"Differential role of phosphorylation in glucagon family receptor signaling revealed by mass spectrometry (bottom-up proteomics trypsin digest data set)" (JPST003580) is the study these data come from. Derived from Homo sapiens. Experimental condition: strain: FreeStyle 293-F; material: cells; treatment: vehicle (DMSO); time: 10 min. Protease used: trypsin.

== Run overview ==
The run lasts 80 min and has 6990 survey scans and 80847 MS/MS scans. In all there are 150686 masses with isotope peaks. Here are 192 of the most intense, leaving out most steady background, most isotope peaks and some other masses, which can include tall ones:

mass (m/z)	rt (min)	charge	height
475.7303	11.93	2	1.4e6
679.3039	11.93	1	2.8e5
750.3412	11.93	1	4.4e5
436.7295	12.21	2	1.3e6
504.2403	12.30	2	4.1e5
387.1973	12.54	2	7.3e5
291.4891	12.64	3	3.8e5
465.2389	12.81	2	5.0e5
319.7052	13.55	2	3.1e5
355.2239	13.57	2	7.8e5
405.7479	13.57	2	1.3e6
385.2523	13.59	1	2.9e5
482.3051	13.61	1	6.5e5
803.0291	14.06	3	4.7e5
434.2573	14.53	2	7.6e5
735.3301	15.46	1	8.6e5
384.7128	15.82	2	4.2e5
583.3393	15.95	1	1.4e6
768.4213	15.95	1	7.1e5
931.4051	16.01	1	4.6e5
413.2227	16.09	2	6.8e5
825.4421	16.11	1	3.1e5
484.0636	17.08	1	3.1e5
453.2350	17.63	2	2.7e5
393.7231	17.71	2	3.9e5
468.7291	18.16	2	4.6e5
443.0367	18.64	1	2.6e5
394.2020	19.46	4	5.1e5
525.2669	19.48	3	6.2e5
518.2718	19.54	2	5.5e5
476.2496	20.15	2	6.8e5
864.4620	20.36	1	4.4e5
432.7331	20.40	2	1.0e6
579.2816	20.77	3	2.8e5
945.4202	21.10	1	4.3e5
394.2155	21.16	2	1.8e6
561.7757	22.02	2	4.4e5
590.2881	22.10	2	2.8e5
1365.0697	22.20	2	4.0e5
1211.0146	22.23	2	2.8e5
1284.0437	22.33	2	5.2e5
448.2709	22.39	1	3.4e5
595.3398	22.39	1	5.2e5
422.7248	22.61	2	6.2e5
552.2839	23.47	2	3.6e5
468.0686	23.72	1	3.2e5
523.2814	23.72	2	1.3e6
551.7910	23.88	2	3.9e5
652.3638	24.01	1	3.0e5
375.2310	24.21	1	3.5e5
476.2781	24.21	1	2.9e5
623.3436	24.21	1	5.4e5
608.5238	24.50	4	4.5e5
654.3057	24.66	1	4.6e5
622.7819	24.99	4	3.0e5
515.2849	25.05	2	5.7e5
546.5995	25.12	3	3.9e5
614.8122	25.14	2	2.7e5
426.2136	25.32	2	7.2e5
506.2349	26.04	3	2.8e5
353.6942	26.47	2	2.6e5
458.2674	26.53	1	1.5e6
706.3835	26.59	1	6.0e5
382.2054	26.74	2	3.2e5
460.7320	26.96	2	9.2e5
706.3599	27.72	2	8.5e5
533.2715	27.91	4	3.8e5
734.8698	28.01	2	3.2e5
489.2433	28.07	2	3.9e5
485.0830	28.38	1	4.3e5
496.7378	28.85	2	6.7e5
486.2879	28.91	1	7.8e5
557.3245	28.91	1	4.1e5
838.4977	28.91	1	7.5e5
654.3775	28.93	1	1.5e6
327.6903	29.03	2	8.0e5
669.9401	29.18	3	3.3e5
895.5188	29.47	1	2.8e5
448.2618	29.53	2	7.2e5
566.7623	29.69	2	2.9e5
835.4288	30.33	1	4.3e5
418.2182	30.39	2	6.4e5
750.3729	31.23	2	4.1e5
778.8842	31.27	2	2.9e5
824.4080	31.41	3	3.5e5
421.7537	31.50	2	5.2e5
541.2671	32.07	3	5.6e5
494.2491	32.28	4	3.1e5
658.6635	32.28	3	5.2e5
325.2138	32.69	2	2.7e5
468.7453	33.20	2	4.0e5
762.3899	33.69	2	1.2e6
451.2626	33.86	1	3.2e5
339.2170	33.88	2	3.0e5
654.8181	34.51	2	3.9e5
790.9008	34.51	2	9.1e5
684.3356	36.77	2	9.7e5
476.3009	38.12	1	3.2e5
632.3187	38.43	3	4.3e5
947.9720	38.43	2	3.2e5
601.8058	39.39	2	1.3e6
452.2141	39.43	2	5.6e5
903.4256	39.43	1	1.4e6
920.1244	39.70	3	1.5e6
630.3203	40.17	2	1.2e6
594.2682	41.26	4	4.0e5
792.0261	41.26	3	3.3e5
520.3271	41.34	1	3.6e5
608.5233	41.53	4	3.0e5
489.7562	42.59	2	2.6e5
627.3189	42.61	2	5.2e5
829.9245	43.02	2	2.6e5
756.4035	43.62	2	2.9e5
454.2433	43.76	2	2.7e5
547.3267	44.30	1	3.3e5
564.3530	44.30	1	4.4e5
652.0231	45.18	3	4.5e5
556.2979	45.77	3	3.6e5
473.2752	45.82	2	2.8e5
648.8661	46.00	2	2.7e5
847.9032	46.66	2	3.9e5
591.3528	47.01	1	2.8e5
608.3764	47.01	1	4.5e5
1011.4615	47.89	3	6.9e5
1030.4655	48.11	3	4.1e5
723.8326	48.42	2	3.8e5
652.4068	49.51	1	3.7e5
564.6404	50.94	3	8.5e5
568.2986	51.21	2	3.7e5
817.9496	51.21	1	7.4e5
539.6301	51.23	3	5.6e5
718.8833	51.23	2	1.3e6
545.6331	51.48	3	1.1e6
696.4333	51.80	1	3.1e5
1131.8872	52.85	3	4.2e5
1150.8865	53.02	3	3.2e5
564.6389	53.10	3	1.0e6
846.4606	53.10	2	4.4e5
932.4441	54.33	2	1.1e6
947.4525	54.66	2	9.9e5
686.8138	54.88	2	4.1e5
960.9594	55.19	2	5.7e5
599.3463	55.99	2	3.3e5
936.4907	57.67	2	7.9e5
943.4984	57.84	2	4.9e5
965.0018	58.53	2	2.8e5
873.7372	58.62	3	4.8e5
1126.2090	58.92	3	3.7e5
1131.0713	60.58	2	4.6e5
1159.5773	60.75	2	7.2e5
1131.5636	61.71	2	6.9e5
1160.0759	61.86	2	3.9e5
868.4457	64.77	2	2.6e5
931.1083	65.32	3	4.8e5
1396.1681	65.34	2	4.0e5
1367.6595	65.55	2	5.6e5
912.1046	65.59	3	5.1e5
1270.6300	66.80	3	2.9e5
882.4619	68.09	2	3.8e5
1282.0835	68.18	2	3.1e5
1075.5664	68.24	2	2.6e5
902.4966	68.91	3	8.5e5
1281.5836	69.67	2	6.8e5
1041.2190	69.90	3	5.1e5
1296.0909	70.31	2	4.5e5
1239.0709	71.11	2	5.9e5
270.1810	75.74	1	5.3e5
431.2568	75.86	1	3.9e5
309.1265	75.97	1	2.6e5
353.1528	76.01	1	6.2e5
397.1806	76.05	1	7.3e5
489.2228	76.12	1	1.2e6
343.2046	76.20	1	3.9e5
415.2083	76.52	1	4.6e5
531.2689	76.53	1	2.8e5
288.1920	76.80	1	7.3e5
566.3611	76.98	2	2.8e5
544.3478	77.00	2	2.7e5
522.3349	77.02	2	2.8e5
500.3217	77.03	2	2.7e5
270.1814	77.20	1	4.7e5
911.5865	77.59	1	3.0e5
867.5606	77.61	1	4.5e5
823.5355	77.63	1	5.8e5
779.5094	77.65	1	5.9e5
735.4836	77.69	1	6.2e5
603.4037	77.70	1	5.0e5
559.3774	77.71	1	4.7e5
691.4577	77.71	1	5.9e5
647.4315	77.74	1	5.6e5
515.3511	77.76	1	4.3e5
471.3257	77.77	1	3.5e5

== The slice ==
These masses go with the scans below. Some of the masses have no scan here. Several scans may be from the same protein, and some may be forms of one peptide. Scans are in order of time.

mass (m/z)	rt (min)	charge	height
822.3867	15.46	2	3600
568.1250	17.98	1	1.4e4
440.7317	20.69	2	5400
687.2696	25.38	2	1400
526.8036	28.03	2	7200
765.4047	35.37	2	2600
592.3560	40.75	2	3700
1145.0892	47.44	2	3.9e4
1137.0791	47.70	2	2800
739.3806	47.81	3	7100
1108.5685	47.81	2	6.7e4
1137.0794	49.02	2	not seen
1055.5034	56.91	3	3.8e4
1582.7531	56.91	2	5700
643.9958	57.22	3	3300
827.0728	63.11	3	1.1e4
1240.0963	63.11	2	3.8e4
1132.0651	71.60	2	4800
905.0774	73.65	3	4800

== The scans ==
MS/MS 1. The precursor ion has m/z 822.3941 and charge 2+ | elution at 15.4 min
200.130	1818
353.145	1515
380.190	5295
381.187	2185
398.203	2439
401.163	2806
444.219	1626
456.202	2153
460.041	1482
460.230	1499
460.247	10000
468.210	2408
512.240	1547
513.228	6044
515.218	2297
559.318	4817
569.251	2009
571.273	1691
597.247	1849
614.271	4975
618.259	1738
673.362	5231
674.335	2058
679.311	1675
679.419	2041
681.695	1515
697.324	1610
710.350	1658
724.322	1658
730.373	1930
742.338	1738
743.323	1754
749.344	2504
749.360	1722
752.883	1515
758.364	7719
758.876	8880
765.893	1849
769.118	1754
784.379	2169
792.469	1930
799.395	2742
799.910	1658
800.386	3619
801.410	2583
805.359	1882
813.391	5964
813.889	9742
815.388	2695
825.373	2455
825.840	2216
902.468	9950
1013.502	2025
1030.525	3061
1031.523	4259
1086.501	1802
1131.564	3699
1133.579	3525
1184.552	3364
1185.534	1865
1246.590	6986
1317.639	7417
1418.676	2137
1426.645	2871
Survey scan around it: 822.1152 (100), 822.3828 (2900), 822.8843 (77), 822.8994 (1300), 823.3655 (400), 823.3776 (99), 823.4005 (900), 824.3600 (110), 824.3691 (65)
Putative peptide: [Carbamidomethyl]-APTADTQTQNVNQAK - 90%
Source protein: Melanoma-associated antigen D1 (MAGED1, Q9Y5V3)
Interpreted peaks: b4-H2O 380.190, b4 398.203, y4 460.247, b5 513.228, y5 559.318, b6 614.271, y6 673.362, b7-H2O 724.322, b7 742.338, y14-H2O++ 749.360, y14++ 758.364, y7-NH3 784.379, y7 801.410, parent-H2O++ 813.391, parent-NH3++ 813.889, b8-H2O 825.373, y8 902.468, y9-NH3 1013.502, y9 1030.525, y10 1131.564, b11 1184.552, y11 1246.590, y12 1317.639, y13 1418.676, b13 1426.645

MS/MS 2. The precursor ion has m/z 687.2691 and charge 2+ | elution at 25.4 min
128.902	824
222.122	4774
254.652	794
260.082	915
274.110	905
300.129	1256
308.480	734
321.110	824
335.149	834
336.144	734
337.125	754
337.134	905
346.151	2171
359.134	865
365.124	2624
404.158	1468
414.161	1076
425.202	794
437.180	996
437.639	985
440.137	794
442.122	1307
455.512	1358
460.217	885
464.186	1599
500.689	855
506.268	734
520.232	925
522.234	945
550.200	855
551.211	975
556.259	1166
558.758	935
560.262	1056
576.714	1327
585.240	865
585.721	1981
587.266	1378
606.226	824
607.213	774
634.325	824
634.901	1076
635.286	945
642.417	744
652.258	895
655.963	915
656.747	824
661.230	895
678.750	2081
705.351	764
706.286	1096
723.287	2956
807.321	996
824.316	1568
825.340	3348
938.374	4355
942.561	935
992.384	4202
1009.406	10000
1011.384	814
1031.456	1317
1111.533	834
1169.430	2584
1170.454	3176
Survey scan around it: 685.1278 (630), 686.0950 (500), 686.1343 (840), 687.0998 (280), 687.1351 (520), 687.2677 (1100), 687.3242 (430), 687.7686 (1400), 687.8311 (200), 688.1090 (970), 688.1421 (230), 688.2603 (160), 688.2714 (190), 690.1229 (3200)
Putative peptide: [Carbamidomethyl]-FC[Carbamidomethyl]ANTC[Carbamidomethyl]VEC[Carbamidomethyl]R - 85%
Source protein: Four and a half LIM domains protein 1 (FHL1, Q13642)
Interpreted peaks: y2 335.149, a2 337.134, b2 365.124, y6-NH3++ 404.158, y3 464.186, b4 550.200, y9-NH3++ 576.714, parent-NH3++ 678.750, y5 723.287, y6-NH3 807.321, y6 824.316, y7 938.374, y8-NH3 992.384, y8 1009.406, y9 1169.430

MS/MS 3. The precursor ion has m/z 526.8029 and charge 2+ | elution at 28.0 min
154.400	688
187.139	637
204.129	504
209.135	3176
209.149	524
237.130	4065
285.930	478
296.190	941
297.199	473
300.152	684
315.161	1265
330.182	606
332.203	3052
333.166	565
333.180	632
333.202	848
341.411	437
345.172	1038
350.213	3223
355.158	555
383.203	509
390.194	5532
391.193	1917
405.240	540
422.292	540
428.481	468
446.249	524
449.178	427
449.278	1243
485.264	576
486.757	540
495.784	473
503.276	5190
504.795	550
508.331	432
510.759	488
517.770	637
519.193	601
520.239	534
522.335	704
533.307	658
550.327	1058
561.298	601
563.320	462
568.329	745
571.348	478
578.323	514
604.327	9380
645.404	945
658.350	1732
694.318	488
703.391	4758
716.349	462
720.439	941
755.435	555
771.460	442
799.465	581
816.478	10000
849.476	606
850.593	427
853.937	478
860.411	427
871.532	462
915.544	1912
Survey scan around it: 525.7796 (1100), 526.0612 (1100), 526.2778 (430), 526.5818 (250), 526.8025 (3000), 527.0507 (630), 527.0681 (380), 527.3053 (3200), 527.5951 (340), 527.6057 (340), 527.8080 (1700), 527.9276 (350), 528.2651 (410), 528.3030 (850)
Putative peptide: HVLVTLGE[Carbamidomethyl]K - 45%; else HVLVTLGEK[Carbamidomethyl] - 30%
The fragments leave the site open.
Source protein: Myosin light polypeptide 6 (MYL6, P60660), if the peptide is right
Interpreted peaks under the best match: a2 209.135, b2 237.130, y2-H2O 315.161, b3-H2O 332.203, y2 333.180, b3 350.213, y3 390.194, y8-H2O++ 449.278, y4-H2O 485.264, y4 503.276, a5 522.335, b5 550.327, y5 604.327, b6-H2O 645.404, y6 703.391, b7 720.439, y7-NH3 799.465, y7 816.478, y8 915.544

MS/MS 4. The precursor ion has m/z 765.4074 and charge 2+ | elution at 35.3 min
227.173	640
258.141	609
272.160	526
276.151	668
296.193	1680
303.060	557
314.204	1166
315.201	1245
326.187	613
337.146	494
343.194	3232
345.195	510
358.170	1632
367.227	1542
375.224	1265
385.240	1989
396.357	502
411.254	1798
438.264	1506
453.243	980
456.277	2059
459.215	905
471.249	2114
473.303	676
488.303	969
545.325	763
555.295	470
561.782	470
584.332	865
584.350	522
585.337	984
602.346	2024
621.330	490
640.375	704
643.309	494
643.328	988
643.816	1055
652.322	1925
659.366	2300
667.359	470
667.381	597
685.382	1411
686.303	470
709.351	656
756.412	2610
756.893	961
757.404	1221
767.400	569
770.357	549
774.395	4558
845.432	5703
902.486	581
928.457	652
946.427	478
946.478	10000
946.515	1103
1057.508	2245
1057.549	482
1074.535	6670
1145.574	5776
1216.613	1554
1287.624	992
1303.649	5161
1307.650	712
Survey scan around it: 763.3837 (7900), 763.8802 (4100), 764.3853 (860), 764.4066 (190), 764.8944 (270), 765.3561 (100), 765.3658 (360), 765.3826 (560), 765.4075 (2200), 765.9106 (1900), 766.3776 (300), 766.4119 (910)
Putative peptide: ILSAAQTADGGGLVEK - 99%
Source protein: Exportin-5 (XPO5, Q9HAV4)
Interpreted peaks: b2 227.173, y2-H2O 258.141, int LSA 272.160, y2 276.151, b3-H2O 296.193, b3 314.204, int LSAA 343.194, int SAAQ 358.170, b4-H2O 367.227, y3 375.224, b4 385.240, b5-H2O 438.264, b5 456.277, y4 488.303, y5 545.325, b6 584.332, y6 602.346, y14-H2O++ 643.328, y14-NH3++ 643.816, y14++ 652.322, y7 659.366, b7-H2O 667.381, b7 685.382, b8 756.412, parent-NH3++ 756.893, y8 774.395, y9 845.432, b10 928.457, y10 946.478, y11-NH3 1057.508, y11 1074.535, y12 1145.574, y13 1216.613, y14 1303.649

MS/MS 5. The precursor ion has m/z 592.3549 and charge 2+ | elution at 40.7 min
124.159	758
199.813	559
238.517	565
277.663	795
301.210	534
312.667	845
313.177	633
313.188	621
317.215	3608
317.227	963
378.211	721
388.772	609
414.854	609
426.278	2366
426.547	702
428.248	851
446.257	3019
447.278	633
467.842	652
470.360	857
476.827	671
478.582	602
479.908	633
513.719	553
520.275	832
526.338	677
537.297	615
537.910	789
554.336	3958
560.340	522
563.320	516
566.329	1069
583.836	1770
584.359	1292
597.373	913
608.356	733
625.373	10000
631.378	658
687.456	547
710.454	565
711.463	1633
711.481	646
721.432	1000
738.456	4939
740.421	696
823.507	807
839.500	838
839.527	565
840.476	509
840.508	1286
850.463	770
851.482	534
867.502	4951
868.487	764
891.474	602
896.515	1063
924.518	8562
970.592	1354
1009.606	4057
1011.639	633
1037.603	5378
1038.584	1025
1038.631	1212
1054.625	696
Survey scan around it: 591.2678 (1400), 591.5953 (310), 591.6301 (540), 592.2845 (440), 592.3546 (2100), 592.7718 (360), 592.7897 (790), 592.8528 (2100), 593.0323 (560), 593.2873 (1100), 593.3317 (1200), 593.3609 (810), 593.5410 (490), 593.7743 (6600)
Putative peptide: [Carbamidomethyl]-RVLQALEGLK - 80%
Source protein: Small ribosomal subunit protein eS19 (RPS19, P39019), if the peptide is right
Interpreted peaks: b5++ 313.188, y3 317.215, b3 426.278, y4-H2O 428.248, y4 446.257, a4 526.338, b4 554.336, b5 625.373, b6-NH3 721.432, b6 738.456, y7-H2O 740.421, a7 839.500, b7-NH3 850.463, b7 867.502, b8 924.518, y9 970.592, a9 1009.606, b9 1037.603

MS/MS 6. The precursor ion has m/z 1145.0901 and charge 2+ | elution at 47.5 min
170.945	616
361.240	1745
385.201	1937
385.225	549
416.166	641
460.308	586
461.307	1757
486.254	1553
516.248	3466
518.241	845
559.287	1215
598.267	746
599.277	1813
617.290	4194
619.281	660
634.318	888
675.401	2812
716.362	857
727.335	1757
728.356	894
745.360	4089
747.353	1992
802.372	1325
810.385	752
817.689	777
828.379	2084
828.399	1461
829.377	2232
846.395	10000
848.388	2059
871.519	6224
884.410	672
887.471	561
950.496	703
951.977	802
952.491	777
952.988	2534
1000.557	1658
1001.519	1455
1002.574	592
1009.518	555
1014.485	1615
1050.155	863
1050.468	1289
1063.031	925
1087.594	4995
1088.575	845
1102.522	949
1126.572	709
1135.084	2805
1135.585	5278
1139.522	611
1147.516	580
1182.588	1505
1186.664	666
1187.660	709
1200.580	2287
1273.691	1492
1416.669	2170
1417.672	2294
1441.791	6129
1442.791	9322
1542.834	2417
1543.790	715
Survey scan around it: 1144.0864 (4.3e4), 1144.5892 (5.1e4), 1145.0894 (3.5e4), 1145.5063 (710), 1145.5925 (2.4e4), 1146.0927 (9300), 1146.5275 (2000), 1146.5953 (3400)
Putative peptide: [Carbamidomethyl]-DVVM[Oxidation]TQTPASVSEPVGGTVTIK - 20%; else D[Carbamidomethyl]VVM[Oxidation]TQTPASVSEPVGGTVTIK - 10%
The fragments leave the site open.
Interpreted peaks under the best match: y3 361.240, y4 460.308, b5 619.281, y7 675.401, b7 848.388, y9 871.519, y10 1000.557, y20++ 1009.518, y11 1087.594, y12 1186.664, y12 isotope 1187.660, y13 1273.691, y15 1441.791, y15 isotope 1442.791, y16 1542.834

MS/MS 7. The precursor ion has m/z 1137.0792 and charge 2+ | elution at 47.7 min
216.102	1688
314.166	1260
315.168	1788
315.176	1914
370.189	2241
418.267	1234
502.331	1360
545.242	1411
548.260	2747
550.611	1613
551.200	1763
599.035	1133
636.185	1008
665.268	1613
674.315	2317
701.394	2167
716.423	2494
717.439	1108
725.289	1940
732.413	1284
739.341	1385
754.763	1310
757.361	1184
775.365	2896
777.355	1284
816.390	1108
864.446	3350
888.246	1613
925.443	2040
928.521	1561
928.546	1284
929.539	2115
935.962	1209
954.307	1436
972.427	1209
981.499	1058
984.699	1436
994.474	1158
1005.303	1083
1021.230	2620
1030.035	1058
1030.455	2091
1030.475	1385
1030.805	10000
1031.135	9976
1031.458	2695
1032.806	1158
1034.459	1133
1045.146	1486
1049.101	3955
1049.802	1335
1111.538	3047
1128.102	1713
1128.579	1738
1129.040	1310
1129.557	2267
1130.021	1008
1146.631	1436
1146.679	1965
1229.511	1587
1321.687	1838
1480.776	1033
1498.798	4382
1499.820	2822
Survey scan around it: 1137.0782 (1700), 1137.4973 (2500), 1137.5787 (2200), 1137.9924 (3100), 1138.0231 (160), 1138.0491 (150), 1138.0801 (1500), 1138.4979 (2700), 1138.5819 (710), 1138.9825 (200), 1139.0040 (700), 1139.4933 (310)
Putative peptide: no peptide assigned

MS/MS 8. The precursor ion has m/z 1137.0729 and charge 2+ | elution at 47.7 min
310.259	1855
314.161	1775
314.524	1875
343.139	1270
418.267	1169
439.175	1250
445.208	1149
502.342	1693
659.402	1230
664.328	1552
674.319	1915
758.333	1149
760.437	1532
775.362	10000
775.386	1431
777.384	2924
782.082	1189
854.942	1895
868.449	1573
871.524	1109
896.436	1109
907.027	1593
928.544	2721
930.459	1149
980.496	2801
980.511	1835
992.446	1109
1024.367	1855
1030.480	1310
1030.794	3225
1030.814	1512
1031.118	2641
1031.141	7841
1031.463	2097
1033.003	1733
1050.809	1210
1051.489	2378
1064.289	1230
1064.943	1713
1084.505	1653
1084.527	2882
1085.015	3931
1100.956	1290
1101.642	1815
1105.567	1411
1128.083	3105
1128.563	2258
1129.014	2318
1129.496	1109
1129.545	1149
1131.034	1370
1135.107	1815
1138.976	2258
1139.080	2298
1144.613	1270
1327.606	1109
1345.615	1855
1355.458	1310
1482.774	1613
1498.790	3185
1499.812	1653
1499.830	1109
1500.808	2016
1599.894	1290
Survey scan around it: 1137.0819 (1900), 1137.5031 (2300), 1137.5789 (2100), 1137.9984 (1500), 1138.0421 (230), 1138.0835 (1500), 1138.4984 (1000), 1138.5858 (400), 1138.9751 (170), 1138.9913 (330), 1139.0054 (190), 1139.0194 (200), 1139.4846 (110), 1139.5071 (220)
Putative peptide: unassigned

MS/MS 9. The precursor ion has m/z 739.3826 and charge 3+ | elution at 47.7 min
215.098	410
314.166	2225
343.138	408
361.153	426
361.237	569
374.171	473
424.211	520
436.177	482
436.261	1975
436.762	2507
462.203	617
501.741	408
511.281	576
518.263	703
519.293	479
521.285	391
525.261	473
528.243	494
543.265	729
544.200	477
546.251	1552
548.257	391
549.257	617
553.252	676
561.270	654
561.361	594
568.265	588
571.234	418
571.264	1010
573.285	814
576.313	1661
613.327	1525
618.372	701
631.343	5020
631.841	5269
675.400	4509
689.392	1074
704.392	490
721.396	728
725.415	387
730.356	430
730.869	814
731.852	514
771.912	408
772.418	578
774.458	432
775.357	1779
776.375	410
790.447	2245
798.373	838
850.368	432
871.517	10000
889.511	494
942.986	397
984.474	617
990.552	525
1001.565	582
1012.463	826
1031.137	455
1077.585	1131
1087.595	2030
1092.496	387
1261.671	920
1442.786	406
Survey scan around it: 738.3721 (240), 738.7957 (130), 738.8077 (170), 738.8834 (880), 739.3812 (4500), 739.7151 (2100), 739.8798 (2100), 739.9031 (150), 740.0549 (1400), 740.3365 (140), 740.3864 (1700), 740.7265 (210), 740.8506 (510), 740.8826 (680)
Putative peptide: DVVMTQTPASVSEPVGGTVTIK - 90%
Interpreted peaks: b2 215.098, b3 314.166, int MTQ-H2O 343.138, int MTQ 361.153, y3 361.237, y9++ 436.261, int PVGGTV 511.281, b5-H2O 528.243, b5 546.251, y5 561.361, int PASVSE 571.264, y6 618.372, y7 675.400, y15++ 721.396, y16++ 771.912, y16++ isotope 772.418, y8 774.458, b7 775.357, y9 871.517, y19-H2O++ 942.986, b10-H2O 1012.463, y11 1087.595

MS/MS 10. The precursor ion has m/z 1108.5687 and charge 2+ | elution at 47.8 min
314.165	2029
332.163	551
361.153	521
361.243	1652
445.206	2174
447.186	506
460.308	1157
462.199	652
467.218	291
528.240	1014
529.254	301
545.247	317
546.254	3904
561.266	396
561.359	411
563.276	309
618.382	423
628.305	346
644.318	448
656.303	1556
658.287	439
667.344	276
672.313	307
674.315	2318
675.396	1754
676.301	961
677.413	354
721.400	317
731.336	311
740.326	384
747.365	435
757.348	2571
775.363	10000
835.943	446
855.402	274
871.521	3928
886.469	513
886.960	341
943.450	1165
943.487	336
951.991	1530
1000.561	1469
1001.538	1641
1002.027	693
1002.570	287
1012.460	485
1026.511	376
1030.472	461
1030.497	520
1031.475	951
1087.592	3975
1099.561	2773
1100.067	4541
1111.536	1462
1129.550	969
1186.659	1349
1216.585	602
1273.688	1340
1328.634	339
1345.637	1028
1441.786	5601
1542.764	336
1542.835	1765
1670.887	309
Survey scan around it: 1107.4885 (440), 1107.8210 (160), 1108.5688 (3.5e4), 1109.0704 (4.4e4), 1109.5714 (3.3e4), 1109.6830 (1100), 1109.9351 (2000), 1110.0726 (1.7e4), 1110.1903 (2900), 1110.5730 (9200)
The same neutral mass as scan 9, at another charge and at about the same time. Recurring here: that scan's b7, y3, y5, y6, y7, y9, y11 and y15++.
Putative peptide: DVVMTQTPASVSEPVGGTVTIK - 99%
Interpreted peaks: b3 314.165, int VMT 332.163, int MTQ 361.153, y3 361.243, b4 445.206, y4 460.308, int MTQT 462.199, b5-H2O 528.240, b5 546.254, y5 561.359, y6 618.382, b6-H2O 656.303, b6 674.315, y7 675.396, y15++ 721.400, a7 747.365, b7-H2O 757.348, b7 775.363, y17++ 835.943, b8-NH3 855.402, y9 871.521, y18++ 886.469, b9 943.450, y19-NH3++ 943.487, y19++ 951.991, y10 1000.561, y20++ 1001.538, b10-H2O 1012.460, b10 1030.497, y11 1087.592, parent-H2O++ 1099.561, parent-NH3++ 1100.067, b11-H2O 1111.536, b11 1129.550, y12 1186.659, b12 1216.585, y13 1273.688, b13 1345.637, y15 1441.786, y16 1542.835, y17 1670.887

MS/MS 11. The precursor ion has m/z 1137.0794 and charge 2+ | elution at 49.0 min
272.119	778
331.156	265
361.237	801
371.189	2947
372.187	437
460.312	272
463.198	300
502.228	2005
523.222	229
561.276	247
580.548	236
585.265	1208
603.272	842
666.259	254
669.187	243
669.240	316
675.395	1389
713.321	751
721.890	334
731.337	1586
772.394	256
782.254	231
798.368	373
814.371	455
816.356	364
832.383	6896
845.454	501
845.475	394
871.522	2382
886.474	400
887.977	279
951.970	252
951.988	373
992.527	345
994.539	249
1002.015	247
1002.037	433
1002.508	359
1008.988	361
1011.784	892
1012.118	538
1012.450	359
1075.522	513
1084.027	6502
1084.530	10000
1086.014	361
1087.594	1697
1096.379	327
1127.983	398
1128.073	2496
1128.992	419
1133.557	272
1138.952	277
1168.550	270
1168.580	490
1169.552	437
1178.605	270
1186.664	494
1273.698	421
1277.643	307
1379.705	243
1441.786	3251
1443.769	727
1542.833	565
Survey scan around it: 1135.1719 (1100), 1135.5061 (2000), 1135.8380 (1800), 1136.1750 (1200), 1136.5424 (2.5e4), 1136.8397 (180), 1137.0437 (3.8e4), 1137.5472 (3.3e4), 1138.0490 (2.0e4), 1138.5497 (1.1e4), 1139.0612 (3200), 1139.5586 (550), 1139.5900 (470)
Against scan 9, this peptide measures about 57.02 Da heavier. The peaks in common include scan 9's y7, y9 and y11. Shifted by that mass: scan 9's b3 to 371.189, b5 to 603.272, b7 to 832.383.
Putative peptide: [Carbamidomethyl]-DVVMTQTPASVSEPVGGTVTIK - 75%
Interpreted peaks: b3 371.189, y4 460.312, b4 502.228, b5-H2O 585.265, b5 603.272, y7 675.395, b6-H2O 713.321, b6 731.337, b7-H2O 814.371, b7 832.383, y9 871.522, y18++ 886.474, y19++ 951.988, y20-H2O++ 992.527, y11 1087.594, parent-H2O++ 1128.073, b11-NH3 1169.552, y12 1186.664, y13 1273.698, y15 1441.786, y16 1542.833

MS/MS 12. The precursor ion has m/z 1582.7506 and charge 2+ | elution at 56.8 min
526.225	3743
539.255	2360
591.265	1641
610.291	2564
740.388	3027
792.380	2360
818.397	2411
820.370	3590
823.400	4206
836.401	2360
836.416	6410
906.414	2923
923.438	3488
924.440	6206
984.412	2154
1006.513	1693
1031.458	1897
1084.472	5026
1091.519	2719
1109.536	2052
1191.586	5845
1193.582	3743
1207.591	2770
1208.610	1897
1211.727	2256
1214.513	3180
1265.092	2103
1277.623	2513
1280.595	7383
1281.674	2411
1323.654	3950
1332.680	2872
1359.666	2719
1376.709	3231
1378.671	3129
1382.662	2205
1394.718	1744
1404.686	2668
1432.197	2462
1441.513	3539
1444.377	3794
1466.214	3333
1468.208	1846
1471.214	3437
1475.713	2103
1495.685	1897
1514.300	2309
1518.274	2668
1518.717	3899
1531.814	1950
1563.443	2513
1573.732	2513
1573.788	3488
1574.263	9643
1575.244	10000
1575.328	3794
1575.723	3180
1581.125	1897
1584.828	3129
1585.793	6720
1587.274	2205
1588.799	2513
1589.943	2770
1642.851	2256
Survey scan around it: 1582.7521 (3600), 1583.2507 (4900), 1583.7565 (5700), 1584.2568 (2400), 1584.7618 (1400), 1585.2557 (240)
Putative peptide: QSSGLYSLSSVVSVTSSSQPVTC[Carbamidomethyl]NVAHPATN - 90%
Interpreted peaks: y5 539.255, y6 610.291, b8-H2O 818.397, y8 823.400, b8 836.416, b9-NH3 906.414, b9 923.438, y10 1084.472, b11-H2O 1091.519, b11 1109.536, b12-NH3 1191.586, b12 1208.610, y25++ 1265.092, b13-H2O 1277.623, y12 1280.595, b14-H2O 1376.709, b14 1394.718, b29++ 1466.214, y14 1495.685, y30++ 1518.717, parent-H2O++ 1573.732, parent-NH3++ 1574.263

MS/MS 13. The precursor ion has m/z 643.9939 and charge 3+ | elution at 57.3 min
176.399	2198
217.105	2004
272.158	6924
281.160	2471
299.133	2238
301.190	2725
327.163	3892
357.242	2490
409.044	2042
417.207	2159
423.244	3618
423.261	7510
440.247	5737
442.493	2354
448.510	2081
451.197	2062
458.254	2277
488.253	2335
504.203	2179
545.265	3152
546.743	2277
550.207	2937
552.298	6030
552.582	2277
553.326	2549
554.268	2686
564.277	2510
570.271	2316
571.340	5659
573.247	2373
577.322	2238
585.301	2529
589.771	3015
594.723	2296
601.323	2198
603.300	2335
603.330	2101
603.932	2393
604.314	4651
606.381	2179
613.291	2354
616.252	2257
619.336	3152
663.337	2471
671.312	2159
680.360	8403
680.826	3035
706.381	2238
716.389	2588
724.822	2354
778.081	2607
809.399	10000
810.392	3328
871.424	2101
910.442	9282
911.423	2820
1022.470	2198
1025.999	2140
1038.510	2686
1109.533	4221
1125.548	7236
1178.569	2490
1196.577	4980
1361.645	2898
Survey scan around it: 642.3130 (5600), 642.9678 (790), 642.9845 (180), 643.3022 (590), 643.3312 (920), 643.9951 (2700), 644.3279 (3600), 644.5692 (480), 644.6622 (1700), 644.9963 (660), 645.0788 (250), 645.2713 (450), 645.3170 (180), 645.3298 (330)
Putative peptide: SVLSAIYASQTEQEYLK - 99%
Source protein: Protein SAAL1 (SAAL1, Q96ER3)
Interpreted peaks: int LSA 272.158, y3 423.261, b5-H2O 440.247, b5 458.254, y4 552.298, b6-H2O 553.326, y9-H2O++ 554.268, b6 571.340, y5-NH3 663.337, y11-H2O++ 671.312, y5 680.360, b7-H2O 716.389, y6 809.399, y7 910.442, y8 1038.510, y9 1125.548, y10-H2O 1178.569, y10 1196.577, b13-NH3 1361.645

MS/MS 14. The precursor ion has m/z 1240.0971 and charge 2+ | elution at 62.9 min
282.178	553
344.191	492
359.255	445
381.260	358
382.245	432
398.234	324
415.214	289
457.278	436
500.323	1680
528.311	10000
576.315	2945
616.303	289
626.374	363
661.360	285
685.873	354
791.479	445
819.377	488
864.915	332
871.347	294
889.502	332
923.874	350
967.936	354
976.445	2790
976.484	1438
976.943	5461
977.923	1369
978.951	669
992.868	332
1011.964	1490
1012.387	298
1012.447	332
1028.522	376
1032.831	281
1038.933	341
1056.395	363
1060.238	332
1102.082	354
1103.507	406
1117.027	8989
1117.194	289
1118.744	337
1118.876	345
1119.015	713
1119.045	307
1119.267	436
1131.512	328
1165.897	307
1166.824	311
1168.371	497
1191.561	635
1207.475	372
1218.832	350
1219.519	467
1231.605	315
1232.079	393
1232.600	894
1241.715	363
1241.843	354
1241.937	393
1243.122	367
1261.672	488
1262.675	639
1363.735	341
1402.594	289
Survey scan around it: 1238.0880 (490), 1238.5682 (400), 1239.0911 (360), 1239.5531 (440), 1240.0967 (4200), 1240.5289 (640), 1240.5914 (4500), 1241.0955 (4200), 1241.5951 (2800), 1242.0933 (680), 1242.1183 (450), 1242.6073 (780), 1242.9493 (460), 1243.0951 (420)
Putative peptide: VFPLAPC[Carbamidomethyl]C[Carbamidomethyl]GDTPSSTVTLGC[Carbamidomethyl]LVK - 90%
Interpreted peaks: int PLA 282.178, b3 344.191, b4 457.278, a5 500.323, b5 528.311, y5 576.315, y8 889.502, y18-NH3++ 967.936, y18++ 976.445, y18++ isotope 976.943, y19++ 1011.964, y21++ 1117.027, parent-NH3++ 1231.605, y12 1261.672, y12 isotope 1262.675, b13 1402.594

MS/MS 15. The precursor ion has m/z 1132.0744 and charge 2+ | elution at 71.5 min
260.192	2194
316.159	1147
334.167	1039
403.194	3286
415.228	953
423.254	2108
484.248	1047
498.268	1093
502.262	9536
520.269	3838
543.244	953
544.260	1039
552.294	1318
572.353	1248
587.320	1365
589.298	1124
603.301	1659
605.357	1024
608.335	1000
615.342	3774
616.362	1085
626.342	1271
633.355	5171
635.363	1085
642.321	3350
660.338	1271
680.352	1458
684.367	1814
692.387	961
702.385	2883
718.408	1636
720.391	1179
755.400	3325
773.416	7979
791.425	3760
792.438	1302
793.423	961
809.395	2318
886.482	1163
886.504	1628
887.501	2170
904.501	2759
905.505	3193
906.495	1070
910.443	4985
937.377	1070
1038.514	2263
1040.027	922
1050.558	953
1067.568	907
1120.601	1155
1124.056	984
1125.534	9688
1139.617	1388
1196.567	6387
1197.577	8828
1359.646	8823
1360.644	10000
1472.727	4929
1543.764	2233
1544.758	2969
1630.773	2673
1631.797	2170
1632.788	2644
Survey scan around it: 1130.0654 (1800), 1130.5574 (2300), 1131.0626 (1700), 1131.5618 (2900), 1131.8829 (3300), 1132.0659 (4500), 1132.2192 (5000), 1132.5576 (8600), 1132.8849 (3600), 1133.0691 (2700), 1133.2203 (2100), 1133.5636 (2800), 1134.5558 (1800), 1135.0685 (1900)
Against scan 13, this peptide measures about 333.17 Da heavier. Shared peaks include that scan's y3, y4, y5, y6, y7, y8, y9 and y10. Moved by the same mass: that scan's b5 to 791.425 (b8 here), b6 to 904.501 (b9 here).
Putative peptide: SVFSVLSAIYASQTEQEYLK - 99%
Source protein: Protein SAAL1 (SAAL1, Q96ER3)
Interpreted peaks: y2 260.192, b3-H2O 316.159, b3 334.167, b4-H2O 403.194, y3 423.254, b5-H2O 502.262, b5 520.269, y4 552.294, a6 605.357, b6-H2O 615.342, b6 633.355, y5 680.352, a7 692.387, b7-H2O 702.385, b7 720.391, b8-H2O 773.416, b8 791.425, y6 809.395, b9-H2O 886.504, b9 904.501, y7 910.443, y8 1038.514, b10 1067.568, b11-H2O 1120.601, y9 1125.534, y10 1196.567, y10 isotope 1197.577, y11 1359.646, y11 isotope 1360.644, y12 1472.727, y13 1543.764, y13 isotope 1544.758, y14 1630.773

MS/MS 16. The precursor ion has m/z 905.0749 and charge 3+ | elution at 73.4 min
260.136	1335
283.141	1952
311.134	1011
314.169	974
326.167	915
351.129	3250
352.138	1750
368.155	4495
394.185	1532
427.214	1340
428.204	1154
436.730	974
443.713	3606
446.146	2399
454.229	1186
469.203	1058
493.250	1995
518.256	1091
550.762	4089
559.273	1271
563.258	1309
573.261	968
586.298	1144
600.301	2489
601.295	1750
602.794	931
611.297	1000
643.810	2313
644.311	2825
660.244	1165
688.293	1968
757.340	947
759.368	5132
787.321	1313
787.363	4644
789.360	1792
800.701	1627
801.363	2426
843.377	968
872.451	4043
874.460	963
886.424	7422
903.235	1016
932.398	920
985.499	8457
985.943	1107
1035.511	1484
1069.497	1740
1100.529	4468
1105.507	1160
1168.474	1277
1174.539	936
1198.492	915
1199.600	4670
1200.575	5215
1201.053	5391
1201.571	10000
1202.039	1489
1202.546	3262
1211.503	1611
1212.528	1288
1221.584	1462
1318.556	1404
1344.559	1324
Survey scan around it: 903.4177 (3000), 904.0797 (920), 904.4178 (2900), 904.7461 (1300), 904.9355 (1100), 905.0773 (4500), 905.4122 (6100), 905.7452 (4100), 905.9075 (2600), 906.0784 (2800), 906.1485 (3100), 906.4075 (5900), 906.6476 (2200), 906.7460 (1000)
Putative peptide: TPEVTC[Carbamidomethyl]VVVDVSQDDPEVQFTWY - 90%
Interpreted peaks: int VVD 314.169, int PEV 326.167, y2 368.155, b4 427.214, int PEVQ 454.229, y3 469.203, int QFTW 563.258, int PEVQF 601.295, b6 688.293, a7 759.368, b7 787.363, b8 886.424, b9 985.499, y8 1069.497, b10 1100.529, b11 1199.600

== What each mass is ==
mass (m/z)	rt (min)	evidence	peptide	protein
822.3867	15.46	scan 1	[Carbamidomethyl]-APTADTQTQNVNQAK	MAGED1
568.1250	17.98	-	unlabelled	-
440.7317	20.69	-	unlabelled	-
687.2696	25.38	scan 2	[Carbamidomethyl]-FC[Carbamidomethyl]ANTC[Carbamidomethyl]VEC[Carbamidomethyl]R	FHL1
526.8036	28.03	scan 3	HVLVTLGE[Carbamidomethyl]K (only a guess)	MYL6, if the peptide is right
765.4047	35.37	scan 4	ILSAAQTADGGGLVEK	XPO5
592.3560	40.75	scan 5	[Carbamidomethyl]-RVLQALEGLK (uncertain)	RPS19, if the peptide is right
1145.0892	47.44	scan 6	[Carbamidomethyl]-DVVM[Oxidation]TQTPASVSEPVGGTVTIK (only a guess)	-
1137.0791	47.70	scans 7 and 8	unlabelled	-
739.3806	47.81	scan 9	DVVMTQTPASVSEPVGGTVTIK	-
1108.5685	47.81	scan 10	DVVMTQTPASVSEPVGGTVTIK	-
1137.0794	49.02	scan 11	[Carbamidomethyl]-DVVMTQTPASVSEPVGGTVTIK (uncertain)	-
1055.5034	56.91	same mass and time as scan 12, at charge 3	QSSGLYSLSSVVSVTSSSQPVTC[Carbamidomethyl]NVAHPATN	-
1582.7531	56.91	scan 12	QSSGLYSLSSVVSVTSSSQPVTC[Carbamidomethyl]NVAHPATN	-
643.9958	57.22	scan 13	SVLSAIYASQTEQEYLK	SAAL1
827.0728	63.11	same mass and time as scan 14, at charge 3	VFPLAPC[Carbamidomethyl]C[Carbamidomethyl]GDTPSSTVTLGC[Carbamidomethyl]LVK	-
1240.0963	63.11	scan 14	VFPLAPC[Carbamidomethyl]C[Carbamidomethyl]GDTPSSTVTLGC[Carbamidomethyl]LVK	-
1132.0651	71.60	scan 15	SVFSVLSAIYASQTEQEYLK	SAAL1
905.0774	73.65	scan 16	TPEVTC[Carbamidomethyl]VVVDVSQDDPEVQFTWY	-

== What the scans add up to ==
- Scans 13 and 15: 2 peptides of Protein SAAL1 (SAAL1, Q96ER3). These scans cover residues 325-344 of its 474 residues.